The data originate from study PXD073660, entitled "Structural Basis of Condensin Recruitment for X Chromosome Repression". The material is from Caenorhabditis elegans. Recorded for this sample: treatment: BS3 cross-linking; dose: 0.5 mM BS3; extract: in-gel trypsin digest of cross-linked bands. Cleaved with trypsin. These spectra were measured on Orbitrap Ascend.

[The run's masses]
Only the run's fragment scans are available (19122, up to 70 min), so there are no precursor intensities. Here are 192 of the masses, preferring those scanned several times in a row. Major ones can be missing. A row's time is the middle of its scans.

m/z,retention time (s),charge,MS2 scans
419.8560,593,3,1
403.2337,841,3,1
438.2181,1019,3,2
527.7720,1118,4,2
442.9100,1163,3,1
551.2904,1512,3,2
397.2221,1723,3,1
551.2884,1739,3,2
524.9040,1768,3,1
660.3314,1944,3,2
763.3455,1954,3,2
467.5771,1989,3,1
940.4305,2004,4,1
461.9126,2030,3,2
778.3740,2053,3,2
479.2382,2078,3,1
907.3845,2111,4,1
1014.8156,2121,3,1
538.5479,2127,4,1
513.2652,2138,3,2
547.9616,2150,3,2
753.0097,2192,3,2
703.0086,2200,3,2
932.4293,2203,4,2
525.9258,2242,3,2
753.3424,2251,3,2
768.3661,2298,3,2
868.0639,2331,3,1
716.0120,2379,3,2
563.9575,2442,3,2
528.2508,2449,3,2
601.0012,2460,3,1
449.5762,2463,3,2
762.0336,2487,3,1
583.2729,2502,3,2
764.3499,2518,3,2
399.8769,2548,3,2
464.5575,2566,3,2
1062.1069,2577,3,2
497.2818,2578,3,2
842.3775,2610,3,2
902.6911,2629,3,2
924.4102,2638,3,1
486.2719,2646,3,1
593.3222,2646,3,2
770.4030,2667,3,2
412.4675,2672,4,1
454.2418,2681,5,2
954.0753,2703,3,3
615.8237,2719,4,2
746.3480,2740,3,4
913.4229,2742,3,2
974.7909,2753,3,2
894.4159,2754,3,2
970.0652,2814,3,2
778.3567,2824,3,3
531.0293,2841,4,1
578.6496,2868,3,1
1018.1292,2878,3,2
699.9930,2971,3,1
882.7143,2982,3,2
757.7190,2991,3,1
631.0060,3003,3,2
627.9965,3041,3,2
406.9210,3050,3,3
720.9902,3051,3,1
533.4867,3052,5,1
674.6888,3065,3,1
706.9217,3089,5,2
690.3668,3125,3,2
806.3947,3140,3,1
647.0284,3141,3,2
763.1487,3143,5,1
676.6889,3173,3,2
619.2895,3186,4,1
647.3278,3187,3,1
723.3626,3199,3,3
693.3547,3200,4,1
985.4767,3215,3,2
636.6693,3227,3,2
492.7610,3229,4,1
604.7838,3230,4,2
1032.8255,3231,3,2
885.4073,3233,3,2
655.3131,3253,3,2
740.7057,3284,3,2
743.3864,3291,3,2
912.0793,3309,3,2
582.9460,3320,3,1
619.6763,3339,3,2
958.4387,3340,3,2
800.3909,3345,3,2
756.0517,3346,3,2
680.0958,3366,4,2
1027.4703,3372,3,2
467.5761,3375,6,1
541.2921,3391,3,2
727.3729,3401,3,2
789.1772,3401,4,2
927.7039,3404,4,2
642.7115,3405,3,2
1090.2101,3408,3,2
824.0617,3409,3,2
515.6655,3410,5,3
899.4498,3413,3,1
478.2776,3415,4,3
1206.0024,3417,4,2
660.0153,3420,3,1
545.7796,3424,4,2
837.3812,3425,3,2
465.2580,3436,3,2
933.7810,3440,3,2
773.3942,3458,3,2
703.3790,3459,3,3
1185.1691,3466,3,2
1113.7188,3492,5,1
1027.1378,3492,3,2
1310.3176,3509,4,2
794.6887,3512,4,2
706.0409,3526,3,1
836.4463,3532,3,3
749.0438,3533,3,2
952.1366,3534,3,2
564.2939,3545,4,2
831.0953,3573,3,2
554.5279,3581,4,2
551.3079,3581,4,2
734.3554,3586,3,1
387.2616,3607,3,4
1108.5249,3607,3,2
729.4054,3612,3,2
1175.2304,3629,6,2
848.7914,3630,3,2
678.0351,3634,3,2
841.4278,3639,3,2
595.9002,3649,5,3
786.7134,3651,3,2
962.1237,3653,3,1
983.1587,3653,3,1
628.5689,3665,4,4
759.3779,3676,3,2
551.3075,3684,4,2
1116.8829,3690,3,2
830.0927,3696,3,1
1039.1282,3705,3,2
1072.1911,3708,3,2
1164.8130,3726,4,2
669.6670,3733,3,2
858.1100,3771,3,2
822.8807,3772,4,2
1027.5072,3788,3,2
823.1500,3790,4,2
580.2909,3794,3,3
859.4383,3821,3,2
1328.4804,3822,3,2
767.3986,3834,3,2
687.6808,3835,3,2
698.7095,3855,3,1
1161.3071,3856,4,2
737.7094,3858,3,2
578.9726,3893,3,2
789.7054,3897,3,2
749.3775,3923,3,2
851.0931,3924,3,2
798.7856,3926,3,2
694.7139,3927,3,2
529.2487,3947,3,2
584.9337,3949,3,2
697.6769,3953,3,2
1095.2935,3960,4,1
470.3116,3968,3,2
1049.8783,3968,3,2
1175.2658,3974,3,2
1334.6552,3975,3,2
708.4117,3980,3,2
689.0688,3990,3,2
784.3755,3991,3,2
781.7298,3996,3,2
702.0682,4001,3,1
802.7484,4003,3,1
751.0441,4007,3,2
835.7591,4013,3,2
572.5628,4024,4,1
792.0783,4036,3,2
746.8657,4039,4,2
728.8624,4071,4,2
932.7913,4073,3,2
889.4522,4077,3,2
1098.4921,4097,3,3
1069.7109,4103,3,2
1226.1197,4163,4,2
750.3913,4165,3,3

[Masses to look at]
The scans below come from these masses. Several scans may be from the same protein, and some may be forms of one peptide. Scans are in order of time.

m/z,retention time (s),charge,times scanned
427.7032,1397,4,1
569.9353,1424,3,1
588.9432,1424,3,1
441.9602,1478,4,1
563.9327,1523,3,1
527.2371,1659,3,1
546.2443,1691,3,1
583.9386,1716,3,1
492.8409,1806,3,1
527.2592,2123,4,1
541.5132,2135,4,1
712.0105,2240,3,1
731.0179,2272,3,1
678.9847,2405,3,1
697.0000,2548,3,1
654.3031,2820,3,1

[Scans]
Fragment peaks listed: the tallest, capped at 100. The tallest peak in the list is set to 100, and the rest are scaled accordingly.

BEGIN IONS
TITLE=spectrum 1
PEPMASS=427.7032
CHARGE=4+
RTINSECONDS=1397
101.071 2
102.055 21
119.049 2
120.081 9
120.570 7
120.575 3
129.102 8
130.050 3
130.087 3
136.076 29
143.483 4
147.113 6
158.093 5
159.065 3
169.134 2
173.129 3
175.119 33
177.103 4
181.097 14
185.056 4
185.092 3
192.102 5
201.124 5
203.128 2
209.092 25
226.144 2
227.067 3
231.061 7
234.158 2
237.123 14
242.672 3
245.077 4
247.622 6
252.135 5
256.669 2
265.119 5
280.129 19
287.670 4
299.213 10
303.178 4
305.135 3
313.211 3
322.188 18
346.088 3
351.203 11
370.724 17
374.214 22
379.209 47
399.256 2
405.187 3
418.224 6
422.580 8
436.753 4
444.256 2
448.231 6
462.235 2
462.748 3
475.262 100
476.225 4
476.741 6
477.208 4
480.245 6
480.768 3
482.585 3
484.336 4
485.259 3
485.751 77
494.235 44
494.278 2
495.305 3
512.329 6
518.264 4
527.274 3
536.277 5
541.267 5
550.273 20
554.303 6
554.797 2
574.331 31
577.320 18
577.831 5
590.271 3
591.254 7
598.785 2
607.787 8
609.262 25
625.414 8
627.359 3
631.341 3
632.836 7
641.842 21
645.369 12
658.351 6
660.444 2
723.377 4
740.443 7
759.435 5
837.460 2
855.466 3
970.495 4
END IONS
Ranked matches:
* KRQVLDDDEDDGFR, 99%
Labelled peaks: y1+ = 175.119, y2+ = 322.188, y3+ = 379.209, y4+ = 494.235, y4++ = 247.622, y5+ = 609.262, y5++ = 305.135, b4+ = 512.329, b4++ = 256.669, b5+ = 625.414, b5++ = 313.211, b6+ = 740.443, b6++ = 370.724, b7+ = 855.466, b8+ = 970.495, b8++ = 485.751, b9++ = 550.273, b10++ = 607.787, y1-NH3+ = 158.093, y4-H2O+ = 476.225, y4-NH3+ = 477.208, y5-H2O+ = 591.254, b4-NH3+ = 495.305, b7-H2O+ = 837.460, b8-H2O++ = 476.741, b9-H2O++ = 541.267, b10-H2O++ = 598.785, a4+ = 484.336, internal-DDD = 346.088, imm. Q = 101.071, imm. E = 102.055, imm. F = 120.081

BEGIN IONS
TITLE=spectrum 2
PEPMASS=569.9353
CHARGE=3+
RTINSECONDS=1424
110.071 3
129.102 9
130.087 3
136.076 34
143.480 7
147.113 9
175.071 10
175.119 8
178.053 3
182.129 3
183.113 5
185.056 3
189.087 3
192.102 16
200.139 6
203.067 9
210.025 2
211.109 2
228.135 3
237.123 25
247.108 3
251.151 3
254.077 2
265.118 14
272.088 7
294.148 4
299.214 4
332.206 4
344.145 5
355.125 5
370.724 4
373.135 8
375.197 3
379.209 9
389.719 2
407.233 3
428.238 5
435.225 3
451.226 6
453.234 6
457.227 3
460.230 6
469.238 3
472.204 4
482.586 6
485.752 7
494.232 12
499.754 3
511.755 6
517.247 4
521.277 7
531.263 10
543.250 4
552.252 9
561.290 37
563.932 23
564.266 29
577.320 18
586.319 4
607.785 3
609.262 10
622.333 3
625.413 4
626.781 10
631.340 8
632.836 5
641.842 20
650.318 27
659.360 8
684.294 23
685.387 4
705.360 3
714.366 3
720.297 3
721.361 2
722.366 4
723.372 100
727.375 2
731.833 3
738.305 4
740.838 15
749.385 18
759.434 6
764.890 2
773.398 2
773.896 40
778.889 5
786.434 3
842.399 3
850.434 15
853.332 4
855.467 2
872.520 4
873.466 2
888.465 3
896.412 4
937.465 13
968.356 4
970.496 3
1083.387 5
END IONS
Same neutral mass as scan 1, at another charge and at about the same time. Recurring here: scan 1's b7+, b8+, b8++, b10++, y1+, y3+, y4+ and y5+.
Ranked matches:
* KRQVLDDDEDDGFR, 99%
Labelled peaks: y1+ = 175.119, y3+ = 379.209, y4+ = 494.232, y5+ = 609.262, y6+ = 738.305, y7+ = 853.332, y8+ = 968.356, y9+ = 1083.387, b5+ = 625.413, b6++ = 370.724, b7+ = 855.467, b7++ = 428.238, b8+ = 970.496, b8++ = 485.752, b10++ = 607.785, y6-H2O+ = 720.297, p-H2O+++ = 563.932, p-H2O+++ M+1 = 564.266

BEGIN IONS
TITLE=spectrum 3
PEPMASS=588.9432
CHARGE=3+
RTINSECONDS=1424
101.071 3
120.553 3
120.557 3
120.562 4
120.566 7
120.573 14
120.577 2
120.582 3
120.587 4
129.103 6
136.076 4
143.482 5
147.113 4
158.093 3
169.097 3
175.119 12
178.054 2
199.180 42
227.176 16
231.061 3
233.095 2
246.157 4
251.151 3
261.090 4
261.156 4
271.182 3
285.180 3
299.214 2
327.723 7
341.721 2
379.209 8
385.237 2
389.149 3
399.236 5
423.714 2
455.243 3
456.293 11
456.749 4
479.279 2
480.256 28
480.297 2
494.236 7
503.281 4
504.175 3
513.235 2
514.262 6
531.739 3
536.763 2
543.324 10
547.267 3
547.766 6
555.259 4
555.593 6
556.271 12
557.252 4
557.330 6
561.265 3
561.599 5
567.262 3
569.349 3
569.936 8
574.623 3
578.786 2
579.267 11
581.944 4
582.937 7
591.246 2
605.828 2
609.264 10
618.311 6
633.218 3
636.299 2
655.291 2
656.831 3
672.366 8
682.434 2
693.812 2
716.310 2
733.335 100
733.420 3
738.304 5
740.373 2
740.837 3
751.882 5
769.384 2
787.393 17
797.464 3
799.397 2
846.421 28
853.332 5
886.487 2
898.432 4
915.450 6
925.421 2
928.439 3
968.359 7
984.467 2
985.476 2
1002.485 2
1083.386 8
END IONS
Ranked matches:
* K(+57.02)RQVLDDDEDDGFR, 45%
* (+57.02)-KRQVLDDDEDDGFR, 10%
Same sequence; the site is what is uncertain.
Labelled peaks, assuming the first: y1+ = 175.119, y3+ = 379.209, y4+ = 494.236, y5+ = 609.264, y6+ = 738.304, y7+ = 853.332, y8+ = 968.359, y9+ = 1083.386, b4+ = 569.349, b4++ = 285.180, b5+ = 682.434, b5++ = 341.721, b6+ = 797.464, b6++ = 399.236, b7++ = 456.749, b8++ = 514.262, b9++ = 578.786, b10++ = 636.299, b11++ = 693.812, y1-NH3+ = 158.093, y5-H2O+ = 591.246, p-H2O+++ = 582.937, imm. Q = 101.071

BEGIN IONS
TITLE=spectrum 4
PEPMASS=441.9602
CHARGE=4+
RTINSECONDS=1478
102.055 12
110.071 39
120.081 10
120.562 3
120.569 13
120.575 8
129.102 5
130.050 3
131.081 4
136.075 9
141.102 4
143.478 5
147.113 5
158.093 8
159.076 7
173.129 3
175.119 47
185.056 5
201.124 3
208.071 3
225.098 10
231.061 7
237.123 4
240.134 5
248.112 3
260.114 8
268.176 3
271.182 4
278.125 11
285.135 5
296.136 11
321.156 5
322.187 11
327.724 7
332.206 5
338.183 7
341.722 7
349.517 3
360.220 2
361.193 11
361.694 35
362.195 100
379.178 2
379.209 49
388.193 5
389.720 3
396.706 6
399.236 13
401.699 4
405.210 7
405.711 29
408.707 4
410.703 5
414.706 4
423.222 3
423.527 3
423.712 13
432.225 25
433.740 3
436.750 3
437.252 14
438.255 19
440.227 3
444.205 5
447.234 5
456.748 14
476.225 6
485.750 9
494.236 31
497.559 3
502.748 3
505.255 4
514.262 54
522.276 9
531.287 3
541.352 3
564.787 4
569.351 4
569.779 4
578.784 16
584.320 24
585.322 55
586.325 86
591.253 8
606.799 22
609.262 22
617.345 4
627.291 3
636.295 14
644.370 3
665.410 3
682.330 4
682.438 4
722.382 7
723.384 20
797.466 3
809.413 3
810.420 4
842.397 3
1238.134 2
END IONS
Ranked matches: no reliable match

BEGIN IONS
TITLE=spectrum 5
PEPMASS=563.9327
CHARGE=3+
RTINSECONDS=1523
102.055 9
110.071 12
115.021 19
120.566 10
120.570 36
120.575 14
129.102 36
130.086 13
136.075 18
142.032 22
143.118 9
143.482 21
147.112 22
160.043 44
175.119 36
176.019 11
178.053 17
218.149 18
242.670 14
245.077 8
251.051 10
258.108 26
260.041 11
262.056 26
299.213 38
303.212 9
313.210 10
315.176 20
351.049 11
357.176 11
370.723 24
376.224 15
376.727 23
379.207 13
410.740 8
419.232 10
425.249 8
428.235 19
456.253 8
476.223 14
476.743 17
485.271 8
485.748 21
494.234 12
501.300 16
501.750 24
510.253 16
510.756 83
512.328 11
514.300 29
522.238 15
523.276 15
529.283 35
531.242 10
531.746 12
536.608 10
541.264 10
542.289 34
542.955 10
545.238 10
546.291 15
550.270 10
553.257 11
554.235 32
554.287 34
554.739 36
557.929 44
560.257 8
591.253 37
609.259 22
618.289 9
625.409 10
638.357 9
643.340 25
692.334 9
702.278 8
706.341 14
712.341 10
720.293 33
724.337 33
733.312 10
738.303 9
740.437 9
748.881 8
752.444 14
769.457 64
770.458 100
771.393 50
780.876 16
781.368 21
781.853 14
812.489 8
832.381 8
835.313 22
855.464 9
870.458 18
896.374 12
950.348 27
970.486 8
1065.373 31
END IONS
Ranked matches:
* KRQVLDDDEDD(-18.01)GFR, 30%
* KRQVLDDDED(-18.01)DGFR, 30%
* KRQVLDDDE(-18.01)DDGFR, 25%
Same sequence; the site is what is uncertain.
Labelled peaks, assuming the first: y1+ = 175.119, y3+ = 379.207, y4+ = 476.223, y5+ = 591.253, y6+ = 720.293, y7+ = 835.313, y8+ = 950.348, y9+ = 1065.373, b4+ = 512.328, b5+ = 625.409, b5++ = 313.210, b6+ = 740.437, b6++ = 370.723, b7+ = 855.464, b7++ = 428.235, b8+ = 970.486, b8++ = 485.748, b9++ = 550.270, y6-H2O+ = 702.278, b7-H2O++ = 419.232, b8-H2O++ = 476.743, b9-H2O++ = 541.264, p-H2O+++ = 557.929, imm. E = 102.055

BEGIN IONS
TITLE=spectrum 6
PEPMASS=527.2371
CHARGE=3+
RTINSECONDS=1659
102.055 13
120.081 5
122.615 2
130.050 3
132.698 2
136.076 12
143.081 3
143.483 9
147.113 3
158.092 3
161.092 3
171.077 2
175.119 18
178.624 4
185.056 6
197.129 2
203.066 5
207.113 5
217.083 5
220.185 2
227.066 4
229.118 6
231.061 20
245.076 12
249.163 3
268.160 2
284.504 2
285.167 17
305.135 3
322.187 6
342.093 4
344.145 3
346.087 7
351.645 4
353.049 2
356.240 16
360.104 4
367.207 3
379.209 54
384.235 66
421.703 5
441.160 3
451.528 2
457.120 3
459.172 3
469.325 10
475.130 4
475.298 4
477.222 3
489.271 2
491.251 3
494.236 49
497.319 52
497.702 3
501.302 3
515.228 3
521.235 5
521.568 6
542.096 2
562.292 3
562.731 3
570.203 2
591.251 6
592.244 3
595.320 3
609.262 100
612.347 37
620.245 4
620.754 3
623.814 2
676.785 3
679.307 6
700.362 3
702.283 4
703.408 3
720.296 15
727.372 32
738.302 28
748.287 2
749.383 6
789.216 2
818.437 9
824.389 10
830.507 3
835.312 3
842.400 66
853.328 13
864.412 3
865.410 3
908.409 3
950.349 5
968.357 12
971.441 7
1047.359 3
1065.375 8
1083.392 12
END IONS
Against scan 1, the neutral mass is about 128.09 Da lighter. Recurring here: scan 1's y1+, y2+, y3+, y4+, y5+ and y5++. Shifted by that mass, divided by the ion's charge: scan 1's b4+ to 384.235 (b3+ here), b5+ to 497.319 (b4+ here), b5++ to 249.163 (b4++ here), b6+ to 612.347 (b5+ here), b7+ to 727.372 (b6+ here).
Ranked matches:
* RQVLDDDEDDGFR, 99%
Labelled peaks: y1+ = 175.119, y2+ = 322.187, y3+ = 379.209, y4+ = 494.236, y5+ = 609.262, y5++ = 305.135, y6+ = 738.302, y7+ = 853.328, y8+ = 968.357, y9+ = 1083.392, b2+ = 285.167, b3+ = 384.235, b4+ = 497.319, b4++ = 249.163, b5+ = 612.347, b6+ = 727.372, b7+ = 842.400, b7++ = 421.703, b8+ = 971.441, y1-NH3+ = 158.092, y5-H2O+ = 591.251, y6-H2O+ = 720.296, y8-H2O+ = 950.349, y9-H2O+ = 1065.375, b3-NH3+ = 367.207, b5-NH3+ = 595.320, b7-H2O+ = 824.389, b8-H2O++ = 477.222, b11-H2O++ = 620.754, a3+ = 356.240, a4+ = 469.325, p-H2O+++ = 521.235, internal-DD-CO = 203.066, internal-DE-CO = 217.083, internal-DE-H2O = 227.066, internal-LD = 229.118, internal-DD = 231.061, internal-DE = 245.076, internal-DDE-H2O = 342.093, internal-LDD = 344.145, internal-DDD = 346.087, internal-DDE = 360.104, internal-LDDD = 459.172, internal-DDDE = 475.130, imm. E = 102.055, imm. F = 120.081, p-H2O+++ M+1 = 521.568

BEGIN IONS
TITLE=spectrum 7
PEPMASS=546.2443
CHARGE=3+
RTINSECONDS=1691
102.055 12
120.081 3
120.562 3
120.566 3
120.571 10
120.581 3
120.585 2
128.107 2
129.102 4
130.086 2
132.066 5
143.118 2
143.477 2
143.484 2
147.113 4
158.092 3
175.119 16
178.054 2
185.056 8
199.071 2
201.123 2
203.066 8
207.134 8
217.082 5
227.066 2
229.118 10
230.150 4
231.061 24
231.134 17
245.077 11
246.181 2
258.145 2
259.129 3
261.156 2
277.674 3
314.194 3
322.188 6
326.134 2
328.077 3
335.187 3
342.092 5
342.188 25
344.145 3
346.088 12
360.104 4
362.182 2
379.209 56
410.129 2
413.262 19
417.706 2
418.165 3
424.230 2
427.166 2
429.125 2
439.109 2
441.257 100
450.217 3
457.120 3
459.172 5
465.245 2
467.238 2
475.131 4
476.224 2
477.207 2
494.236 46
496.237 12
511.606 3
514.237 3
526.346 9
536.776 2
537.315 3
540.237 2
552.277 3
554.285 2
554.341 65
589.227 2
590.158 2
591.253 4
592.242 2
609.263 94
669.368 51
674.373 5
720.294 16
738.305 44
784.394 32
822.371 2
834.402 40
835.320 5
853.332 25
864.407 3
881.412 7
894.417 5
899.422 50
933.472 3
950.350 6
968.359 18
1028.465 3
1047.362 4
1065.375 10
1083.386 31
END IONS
Against scan 6, this peptide measures about 57.02 Da heavier. Shared peaks include that scan's y2+, y3+, y4+, y5+, y6+, y7+, y8+ and y9+. Shifted by that mass, divided by the ion's charge: that scan's b2+ to 342.188, b3+ to 441.257, b4+ to 554.341, b4++ to 277.674, b5+ to 669.368.
Ranked matches:
* (+57.02)-RQVLDDDEDDGFR, 70%
Labelled peaks: y1+ = 175.119, y2+ = 322.188, y3+ = 379.209, y4+ = 494.236, y5+ = 609.263, y6+ = 738.305, y7+ = 853.332, y7++ = 427.166, y8+ = 968.359, y9+ = 1083.386, b2+ = 342.188, b3+ = 441.257, b4+ = 554.341, b4++ = 277.674, b5+ = 669.368, b5++ = 335.187, b6+ = 784.394, b7+ = 899.422, b7++ = 450.217, b8+ = 1028.465, y1-NH3+ = 158.092, y3-NH3+ = 362.182, y4-H2O+ = 476.224, y4-NH3+ = 477.207, y5-H2O+ = 591.253, y6-H2O+ = 720.294, y7-H2O+ = 835.320, y7-H2O++ = 418.165, y8-H2O+ = 950.350, y9-H2O+ = 1065.375, b3-NH3+ = 424.230, b4-NH3+ = 537.315, b7-H2O+ = 881.412, a2+ = 314.194, a3+ = 413.262, a4+ = 526.346, p-H2O+++ = 540.237, internal-LD-CO = 201.123, internal-DD-CO = 203.066, internal-DE-CO = 217.082, internal-DE-H2O = 227.066, internal-LD = 229.118, internal-DD = 231.061, internal-DE = 245.077, internal-DDE-H2O = 342.092, internal-LDD = 344.145, internal-DDD = 346.088, internal-DDE = 360.104, internal-LDDD = 459.172, internal-DDDE = 475.131, imm. E = 102.055, imm. F = 120.081

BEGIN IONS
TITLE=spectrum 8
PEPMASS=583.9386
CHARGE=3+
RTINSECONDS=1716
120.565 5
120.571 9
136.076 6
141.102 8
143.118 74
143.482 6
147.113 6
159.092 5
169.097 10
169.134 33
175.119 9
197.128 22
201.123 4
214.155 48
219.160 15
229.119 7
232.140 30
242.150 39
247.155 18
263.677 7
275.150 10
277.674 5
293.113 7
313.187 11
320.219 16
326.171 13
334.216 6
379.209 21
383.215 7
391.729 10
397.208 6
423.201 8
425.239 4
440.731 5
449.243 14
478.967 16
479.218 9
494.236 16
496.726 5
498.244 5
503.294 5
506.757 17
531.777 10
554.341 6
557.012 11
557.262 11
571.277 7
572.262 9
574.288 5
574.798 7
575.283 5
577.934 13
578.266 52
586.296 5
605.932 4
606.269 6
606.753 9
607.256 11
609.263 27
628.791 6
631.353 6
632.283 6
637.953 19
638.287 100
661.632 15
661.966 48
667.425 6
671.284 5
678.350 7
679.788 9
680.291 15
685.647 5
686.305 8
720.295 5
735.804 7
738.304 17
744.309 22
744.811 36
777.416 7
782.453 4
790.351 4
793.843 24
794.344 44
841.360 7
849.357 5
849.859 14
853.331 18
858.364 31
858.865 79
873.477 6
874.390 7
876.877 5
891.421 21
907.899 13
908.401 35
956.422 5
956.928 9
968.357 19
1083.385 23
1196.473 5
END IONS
Relative to scan 2, the neutral mass is about 42.01 Da heavier. Shared peaks include that scan's y1+, y3+, y4+, y5+, y6+, y7+, y8+ and y9+. Moved by the same mass, divided by the ion's charge: scan 2's b5+ to 667.425, b6++ to 391.729, b7++ to 449.243, b8++ to 506.757, b10++ to 628.791.
Ranked matches:
* (+42.01)-KRQVLDDDEDDGFR, 80%
Labelled peaks: y1+ = 175.119, y3+ = 379.209, y4+ = 494.236, y5+ = 609.263, y6+ = 738.304, y7+ = 853.331, y8+ = 968.357, y9+ = 1083.385, y10+ = 1196.473, y13++ = 790.351, b4+ = 554.341, b4++ = 277.674, b5+ = 667.425, b5++ = 334.216, b6+ = 782.453, b6++ = 391.729, b7++ = 449.243, b8++ = 506.757, b9++ = 571.277, b10++ = 628.791, b11++ = 686.305, y6-H2O+ = 720.295, b6-NH3++ = 383.215, b7-NH3++ = 440.731, b8-NH3++ = 498.244, a1+ = 143.118, p-H2O+++ = 577.934, p-NH3+++ = 578.266

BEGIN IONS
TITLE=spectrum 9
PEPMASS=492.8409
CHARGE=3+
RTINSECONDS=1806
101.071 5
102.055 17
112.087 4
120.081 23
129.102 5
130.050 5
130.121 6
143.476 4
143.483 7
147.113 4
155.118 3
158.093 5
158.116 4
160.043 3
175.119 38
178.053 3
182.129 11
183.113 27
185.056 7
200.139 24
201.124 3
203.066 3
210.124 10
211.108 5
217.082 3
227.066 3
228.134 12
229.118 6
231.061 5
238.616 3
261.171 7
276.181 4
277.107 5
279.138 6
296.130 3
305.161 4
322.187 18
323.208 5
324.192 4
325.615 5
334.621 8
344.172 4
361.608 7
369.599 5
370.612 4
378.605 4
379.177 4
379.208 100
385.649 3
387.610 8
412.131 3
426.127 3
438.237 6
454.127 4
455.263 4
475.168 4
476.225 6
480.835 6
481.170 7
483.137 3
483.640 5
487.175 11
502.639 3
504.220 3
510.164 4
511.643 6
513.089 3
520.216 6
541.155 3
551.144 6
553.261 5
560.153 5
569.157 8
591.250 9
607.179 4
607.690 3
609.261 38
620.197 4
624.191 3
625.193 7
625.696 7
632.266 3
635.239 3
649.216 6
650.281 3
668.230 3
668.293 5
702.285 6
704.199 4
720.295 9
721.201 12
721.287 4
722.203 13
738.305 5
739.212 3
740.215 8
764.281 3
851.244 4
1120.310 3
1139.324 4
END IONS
Compared with scan 6, the neutral mass is about 103.19 Da lighter. The peaks in common include that scan's y1+, y2+, y3+, y5+ and y6+. Shifted by that mass: scan 6's b7+ to 739.212 (b6+ here).
Ranked matches:
* QVLDDDEDDGFR + an iron(III) ion in place of three protons (+52.911 Da) (site open), 90%
Labelled peaks: y1+ = 175.119, y2+ = 322.187, y3+ = 379.208, y5+ = 609.261, y6+ = 738.305, y10++ = 625.193, b2+ = 228.134, b6+ = 739.212, y1-NH3+ = 158.093, y2-NH3+ = 305.161, y4-H2O+ = 476.225, y4-H2O++ = 238.616, y5-H2O+ = 591.250, y5-H2O++ = 296.130, y6-H2O+ = 720.295, b2-H2O+ = 210.124, b2-NH3+ = 211.108, b3-H2O+ = 323.208, b3-NH3+ = 324.192, b6-H2O+ = 721.201, a1+ = 101.071, a2+ = 200.139, internal-DD-CO = 203.066, internal-DD = 231.061, imm. E = 102.055, imm. R-NH3 = 112.087, imm. F = 120.081, y10++ M+1 = 625.696

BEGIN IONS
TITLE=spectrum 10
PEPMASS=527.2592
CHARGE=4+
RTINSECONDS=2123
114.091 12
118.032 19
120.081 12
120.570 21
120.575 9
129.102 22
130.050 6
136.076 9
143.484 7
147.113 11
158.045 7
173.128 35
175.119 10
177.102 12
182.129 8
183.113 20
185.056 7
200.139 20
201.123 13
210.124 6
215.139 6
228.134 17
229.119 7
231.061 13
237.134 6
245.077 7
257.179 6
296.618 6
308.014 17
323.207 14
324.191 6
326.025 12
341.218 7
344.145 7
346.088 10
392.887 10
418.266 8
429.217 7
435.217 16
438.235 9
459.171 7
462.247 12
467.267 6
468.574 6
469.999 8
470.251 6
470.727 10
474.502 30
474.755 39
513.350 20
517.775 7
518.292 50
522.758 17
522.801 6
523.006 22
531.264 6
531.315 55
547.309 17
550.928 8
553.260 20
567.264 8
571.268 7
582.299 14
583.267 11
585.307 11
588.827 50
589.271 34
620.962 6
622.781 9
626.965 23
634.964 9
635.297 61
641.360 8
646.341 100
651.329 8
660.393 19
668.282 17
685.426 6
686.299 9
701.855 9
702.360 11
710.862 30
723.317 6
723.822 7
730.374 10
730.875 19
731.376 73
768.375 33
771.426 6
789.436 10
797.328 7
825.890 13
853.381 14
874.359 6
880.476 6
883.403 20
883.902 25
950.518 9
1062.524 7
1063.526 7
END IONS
Ranked matches:
* QVLDDDEDDGFRSTPLRK, 99%
Labelled peaks: y1+ = 147.113, y4+ = 513.350, y4++ = 257.179, y9++ = 531.315, y10++ = 588.827, y10+++ = 392.887, y11++ = 646.341, y12++ = 710.862, y13++ = 768.375, y14++ = 825.890, y14+++ = 550.928, y15++ = 883.403, y15+++ = 589.271, y16+++ = 626.965, b2+ = 228.134, b3+ = 341.218, b5+ = 571.268, b6+ = 686.299, y1-H2O+ = 129.102, y9-NH3++ = 522.801, y12-H2O++ = 701.855, b2-H2O+ = 210.124, b3-H2O+ = 323.207, b3-NH3+ = 324.191, b4-H2O+ = 438.235, b5-H2O+ = 553.260, b6-H2O+ = 668.282, a2+ = 200.139, p-H2O++++ = 522.758, p-NH3++++ = 523.006, internal-LD-CO = 201.123, internal-LD = 229.119, internal-DD = 231.061, internal-DE = 245.077, internal-LDD = 344.145, internal-DDD = 346.088, internal-LDDD = 459.171, imm. F = 120.081, y12-H2O++ M+1 = 702.360, y15++ M+1 = 883.902

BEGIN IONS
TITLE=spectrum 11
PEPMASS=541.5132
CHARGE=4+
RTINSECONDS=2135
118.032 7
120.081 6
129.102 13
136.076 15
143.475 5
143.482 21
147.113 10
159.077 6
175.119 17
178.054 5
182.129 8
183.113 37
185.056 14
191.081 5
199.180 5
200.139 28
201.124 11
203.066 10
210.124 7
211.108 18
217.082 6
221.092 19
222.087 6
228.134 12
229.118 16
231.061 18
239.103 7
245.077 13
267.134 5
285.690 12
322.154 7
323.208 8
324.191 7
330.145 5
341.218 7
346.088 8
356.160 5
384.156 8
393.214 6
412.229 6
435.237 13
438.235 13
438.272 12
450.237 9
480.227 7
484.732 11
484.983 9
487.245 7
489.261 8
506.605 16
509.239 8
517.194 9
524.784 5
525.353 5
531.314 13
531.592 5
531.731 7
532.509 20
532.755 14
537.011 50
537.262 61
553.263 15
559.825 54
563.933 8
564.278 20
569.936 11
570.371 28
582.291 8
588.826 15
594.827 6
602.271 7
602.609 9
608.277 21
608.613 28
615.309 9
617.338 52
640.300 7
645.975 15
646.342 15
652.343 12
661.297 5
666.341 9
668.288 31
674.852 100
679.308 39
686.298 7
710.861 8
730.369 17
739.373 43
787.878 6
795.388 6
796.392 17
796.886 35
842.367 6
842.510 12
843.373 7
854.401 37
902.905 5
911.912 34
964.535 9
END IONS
Ranked matches: unknown

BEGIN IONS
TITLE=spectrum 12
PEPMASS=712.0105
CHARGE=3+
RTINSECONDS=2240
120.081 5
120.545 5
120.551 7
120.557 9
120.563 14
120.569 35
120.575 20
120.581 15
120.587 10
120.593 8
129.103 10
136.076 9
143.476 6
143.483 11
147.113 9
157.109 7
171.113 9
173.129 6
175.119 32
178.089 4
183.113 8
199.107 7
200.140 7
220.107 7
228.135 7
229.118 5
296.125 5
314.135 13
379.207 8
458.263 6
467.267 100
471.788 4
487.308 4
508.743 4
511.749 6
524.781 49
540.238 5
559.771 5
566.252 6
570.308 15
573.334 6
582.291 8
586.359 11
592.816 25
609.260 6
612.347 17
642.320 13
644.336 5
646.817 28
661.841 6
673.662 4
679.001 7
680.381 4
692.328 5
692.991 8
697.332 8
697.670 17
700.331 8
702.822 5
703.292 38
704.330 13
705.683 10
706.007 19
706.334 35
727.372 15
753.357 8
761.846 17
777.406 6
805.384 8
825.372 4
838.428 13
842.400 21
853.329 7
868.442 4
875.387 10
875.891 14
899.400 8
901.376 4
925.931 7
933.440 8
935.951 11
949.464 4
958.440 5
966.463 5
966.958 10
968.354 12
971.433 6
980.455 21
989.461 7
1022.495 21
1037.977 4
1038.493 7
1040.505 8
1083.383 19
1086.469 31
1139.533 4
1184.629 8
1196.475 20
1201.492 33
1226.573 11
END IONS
Compared with scan 6, the neutral mass is about 554.32 Da heavier. Shared peaks include scan 6's b5+, b6+, b7+, b8+ and y1+. Shifted by that mass, divided by the ion's charge: scan 6's y5++ to 582.291 (y10++ here).
Ranked matches:
* RQVLDDDEDDGFRSTPLR, 99%
Labelled peaks: y1+ = 175.119, y5+ = 573.334, y8++ = 467.267, y9++ = 524.781, y10++ = 582.291, y11++ = 646.817, y12++ = 704.330, y13++ = 761.846, y15++ = 875.891, y17++ = 989.461, b5+ = 612.347, b6+ = 727.372, b7+ = 842.400, b8+ = 971.433, b9+ = 1086.469, b10+ = 1201.492, b12++ = 703.292, b15++ = 875.387, b17++ = 980.455, y1-H2O+ = 157.109, y8-H2O++ = 458.263, b7-NH3+ = 825.372, p-H2O+++ = 706.007, p-NH3+++ = 706.334, internal-TP-CO = 171.113, internal-TP = 199.107, internal-QV-CO = 200.140, internal-QV = 228.135, internal-LD = 229.118, imm. F = 120.081

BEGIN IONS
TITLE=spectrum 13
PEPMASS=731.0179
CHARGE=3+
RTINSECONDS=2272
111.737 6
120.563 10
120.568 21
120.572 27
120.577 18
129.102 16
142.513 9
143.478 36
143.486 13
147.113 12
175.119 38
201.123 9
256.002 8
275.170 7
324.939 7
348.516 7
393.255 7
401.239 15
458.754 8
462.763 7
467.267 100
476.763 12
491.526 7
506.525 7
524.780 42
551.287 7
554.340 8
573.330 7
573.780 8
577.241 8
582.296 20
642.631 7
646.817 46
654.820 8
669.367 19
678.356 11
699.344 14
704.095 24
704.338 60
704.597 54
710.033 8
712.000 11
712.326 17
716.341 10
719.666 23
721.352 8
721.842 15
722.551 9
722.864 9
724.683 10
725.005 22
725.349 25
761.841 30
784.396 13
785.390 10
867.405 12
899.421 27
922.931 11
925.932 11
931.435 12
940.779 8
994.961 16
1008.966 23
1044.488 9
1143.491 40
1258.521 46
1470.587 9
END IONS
Ranked matches:
* (+57.02)-RQVLDDDEDDGFRSTPLR, 25%
* RQVLD(+57.02)DDEDDGFRSTPLR, 5%
Same sequence; the site is what is uncertain.
Labelled peaks, assuming the first: y1+ = 175.119, y5+ = 573.330, y8++ = 467.267, y9++ = 524.780, y10++ = 582.296, y11++ = 646.817, y13++ = 761.841, b4+ = 554.340, b5+ = 669.367, b6+ = 784.396, b7+ = 899.421, b9+ = 1143.491, b10+ = 1258.521, b17++ = 1008.966, y8-NH3++ = 458.754, y10-NH3++ = 573.780

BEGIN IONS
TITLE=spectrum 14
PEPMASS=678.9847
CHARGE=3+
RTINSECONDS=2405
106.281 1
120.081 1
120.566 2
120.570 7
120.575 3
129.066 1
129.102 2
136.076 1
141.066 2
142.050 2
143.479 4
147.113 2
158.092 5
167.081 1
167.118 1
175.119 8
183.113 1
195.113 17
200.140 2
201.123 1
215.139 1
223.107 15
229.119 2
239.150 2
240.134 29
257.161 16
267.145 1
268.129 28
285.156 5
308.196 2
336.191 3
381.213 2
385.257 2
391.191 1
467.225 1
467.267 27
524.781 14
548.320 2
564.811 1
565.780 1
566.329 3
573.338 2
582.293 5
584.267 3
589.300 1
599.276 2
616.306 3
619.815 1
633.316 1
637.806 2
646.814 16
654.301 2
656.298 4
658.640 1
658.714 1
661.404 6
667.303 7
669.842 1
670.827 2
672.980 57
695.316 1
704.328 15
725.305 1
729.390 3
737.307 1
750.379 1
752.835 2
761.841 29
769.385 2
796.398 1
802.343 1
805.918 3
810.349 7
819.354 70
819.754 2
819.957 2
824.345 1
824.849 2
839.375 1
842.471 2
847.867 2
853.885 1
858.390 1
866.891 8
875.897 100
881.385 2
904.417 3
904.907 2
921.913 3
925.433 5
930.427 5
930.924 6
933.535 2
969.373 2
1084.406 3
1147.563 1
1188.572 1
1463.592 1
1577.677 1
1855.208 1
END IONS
Ranked matches: no peptide assigned

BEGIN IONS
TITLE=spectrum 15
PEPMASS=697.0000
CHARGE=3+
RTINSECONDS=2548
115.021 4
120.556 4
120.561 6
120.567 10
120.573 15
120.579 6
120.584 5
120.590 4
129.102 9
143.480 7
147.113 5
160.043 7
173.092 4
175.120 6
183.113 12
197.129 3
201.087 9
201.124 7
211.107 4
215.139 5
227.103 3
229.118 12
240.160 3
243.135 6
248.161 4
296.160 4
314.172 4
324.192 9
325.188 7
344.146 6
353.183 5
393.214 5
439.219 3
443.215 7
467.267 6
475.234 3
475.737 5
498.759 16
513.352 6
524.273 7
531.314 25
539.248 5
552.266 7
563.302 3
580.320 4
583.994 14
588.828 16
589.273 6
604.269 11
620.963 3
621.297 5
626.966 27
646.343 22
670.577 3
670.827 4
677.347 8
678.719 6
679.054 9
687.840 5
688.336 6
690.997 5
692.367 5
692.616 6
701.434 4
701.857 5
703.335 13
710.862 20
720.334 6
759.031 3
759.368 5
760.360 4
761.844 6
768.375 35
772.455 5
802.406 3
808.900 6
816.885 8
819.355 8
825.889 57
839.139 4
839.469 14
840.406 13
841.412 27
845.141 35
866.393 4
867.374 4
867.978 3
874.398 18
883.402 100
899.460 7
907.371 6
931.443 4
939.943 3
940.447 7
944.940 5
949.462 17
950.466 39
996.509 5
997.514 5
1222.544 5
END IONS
Relative to scan 10, the neutral mass is about 17.03 Da lighter. The peaks in common include scan 10's y10++, y11++, y12++, y13++, y14++, y15++, y15+++ and y16+++. Moved by the same mass: scan 10's b2+ to 211.107, b3+ to 324.192.
Ranked matches:
* (-17.03)-QVLDDDEDDGFRSTPLRK, 99%
Labelled peaks: y1+ = 147.113, y4+ = 513.352, y6+ = 701.434, y9++ = 531.314, y10++ = 588.828, y11++ = 646.343, y12++ = 710.862, y13++ = 768.375, y14++ = 825.889, y15++ = 883.402, y15+++ = 589.273, y16++ = 939.943, y16+++ = 626.966, b2+ = 211.107, b3+ = 324.192, b4+ = 439.219, y1-H2O+ = 129.102, y10-NH3++ = 580.320, y12-H2O++ = 701.857, y13-H2O++ = 759.368, y14-H2O++ = 816.885, y15-H2O++ = 874.398, a2+ = 183.113, p-H2O+++ = 690.997, internal-LDD = 344.146, internal-VLDD = 443.215, y16++ M+1 = 940.447

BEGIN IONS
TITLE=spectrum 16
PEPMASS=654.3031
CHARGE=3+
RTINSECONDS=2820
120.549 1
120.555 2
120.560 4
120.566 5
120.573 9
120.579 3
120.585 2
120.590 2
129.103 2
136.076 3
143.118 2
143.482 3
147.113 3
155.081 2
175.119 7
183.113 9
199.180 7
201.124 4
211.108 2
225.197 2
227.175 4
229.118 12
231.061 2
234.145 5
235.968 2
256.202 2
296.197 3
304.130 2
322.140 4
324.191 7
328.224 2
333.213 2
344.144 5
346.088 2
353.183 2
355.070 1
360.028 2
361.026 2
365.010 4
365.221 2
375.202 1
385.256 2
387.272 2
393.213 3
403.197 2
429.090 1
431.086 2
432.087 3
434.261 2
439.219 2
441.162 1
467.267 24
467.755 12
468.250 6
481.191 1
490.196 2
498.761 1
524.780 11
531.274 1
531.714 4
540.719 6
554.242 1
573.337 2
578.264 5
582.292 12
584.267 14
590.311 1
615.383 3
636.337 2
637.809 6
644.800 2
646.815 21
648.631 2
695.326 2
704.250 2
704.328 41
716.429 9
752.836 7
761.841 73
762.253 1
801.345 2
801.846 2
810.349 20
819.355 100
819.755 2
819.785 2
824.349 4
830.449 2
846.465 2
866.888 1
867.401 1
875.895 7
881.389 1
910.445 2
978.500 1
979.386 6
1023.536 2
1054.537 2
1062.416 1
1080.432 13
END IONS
Relative to scan 15, this peptide measures about 128.09 Da lighter. Recurring here: scan 15's b2+, b3+ and b4+. Moved by the same mass, divided by the ion's charge: scan 15's y4+ to 385.256 (y3+ here), y6+ to 573.337 (y5+ here), y9++ to 467.267 (y8++ here), y10++ to 524.780 (y9++ here), y11++ to 582.292 (y10++ here).
Ranked matches:
* (-17.03)-QVLDDDEDDGFRSTPLR, 99%
Labelled peaks: y1+ = 175.119, y3+ = 385.256, y5+ = 573.337, y6++ = 365.221, y8++ = 467.267, y9++ = 524.780, y10++ = 582.292, y11++ = 646.815, y12++ = 704.328, y13++ = 761.841, y14++ = 819.355, y15++ = 875.895, y15+++ = 584.267, b2+ = 211.108, b3+ = 324.191, b4+ = 439.219, b5+ = 554.242, y11-H2O++ = 637.809, y12-H2O++ = 695.326, y13-H2O++ = 752.836, y14-H2O++ = 810.349, y15-H2O++ = 866.888, a2+ = 183.113, a3+ = 296.197, p-NH3+++ = 648.631, internal-LD-CO = 201.124, internal-LD = 229.118, internal-DD = 231.061, internal-LDD = 344.144, internal-DDD = 346.088

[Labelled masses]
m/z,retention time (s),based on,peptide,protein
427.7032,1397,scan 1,KRQVLDDDEDDGFR,dpy-26
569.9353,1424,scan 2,KRQVLDDDEDDGFR,dpy-26
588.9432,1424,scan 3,K(+57.02)RQVLDDDEDDGFR (only a guess),"dpy-26, if the peptide is right"
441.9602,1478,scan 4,unlabelled,-
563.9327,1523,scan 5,KRQVLDDDEDD(-18.01)GFR (site uncertain),dpy-26
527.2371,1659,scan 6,RQVLDDDEDDGFR,dpy-26
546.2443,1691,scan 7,(+57.02)-RQVLDDDEDDGFR (uncertain),"dpy-26, if the peptide is right"
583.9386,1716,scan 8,(+42.01)-KRQVLDDDEDDGFR (uncertain),"dpy-26, if the peptide is right"
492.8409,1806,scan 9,QVLDDDEDDGFR with an iron(III) ion in place of three protons (+52.911 Da) (unlocalised),dpy-26
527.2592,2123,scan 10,QVLDDDEDDGFRSTPLRK,dpy-26
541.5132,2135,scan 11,unlabelled,-
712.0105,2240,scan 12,RQVLDDDEDDGFRSTPLR,dpy-26
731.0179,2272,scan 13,(+57.02)-RQVLDDDEDDGFRSTPLR (only a guess),"dpy-26, if the peptide is right"
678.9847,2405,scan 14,unlabelled,-
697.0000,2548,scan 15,(-17.03)-QVLDDDEDDGFRSTPLRK,dpy-26
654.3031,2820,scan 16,(-17.03)-QVLDDDEDDGFRSTPLR,dpy-26

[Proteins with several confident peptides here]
- Scans 1, 2, 5, 6, 9, 10, 12, 15 and 16: 6 peptides of Condensin complex subunit dpy-26 (dpy-26, G5EGE9). These scans cover residues 14-33 of its 1263 residues. Scans 3, 7, 8 and 13 may belong here too.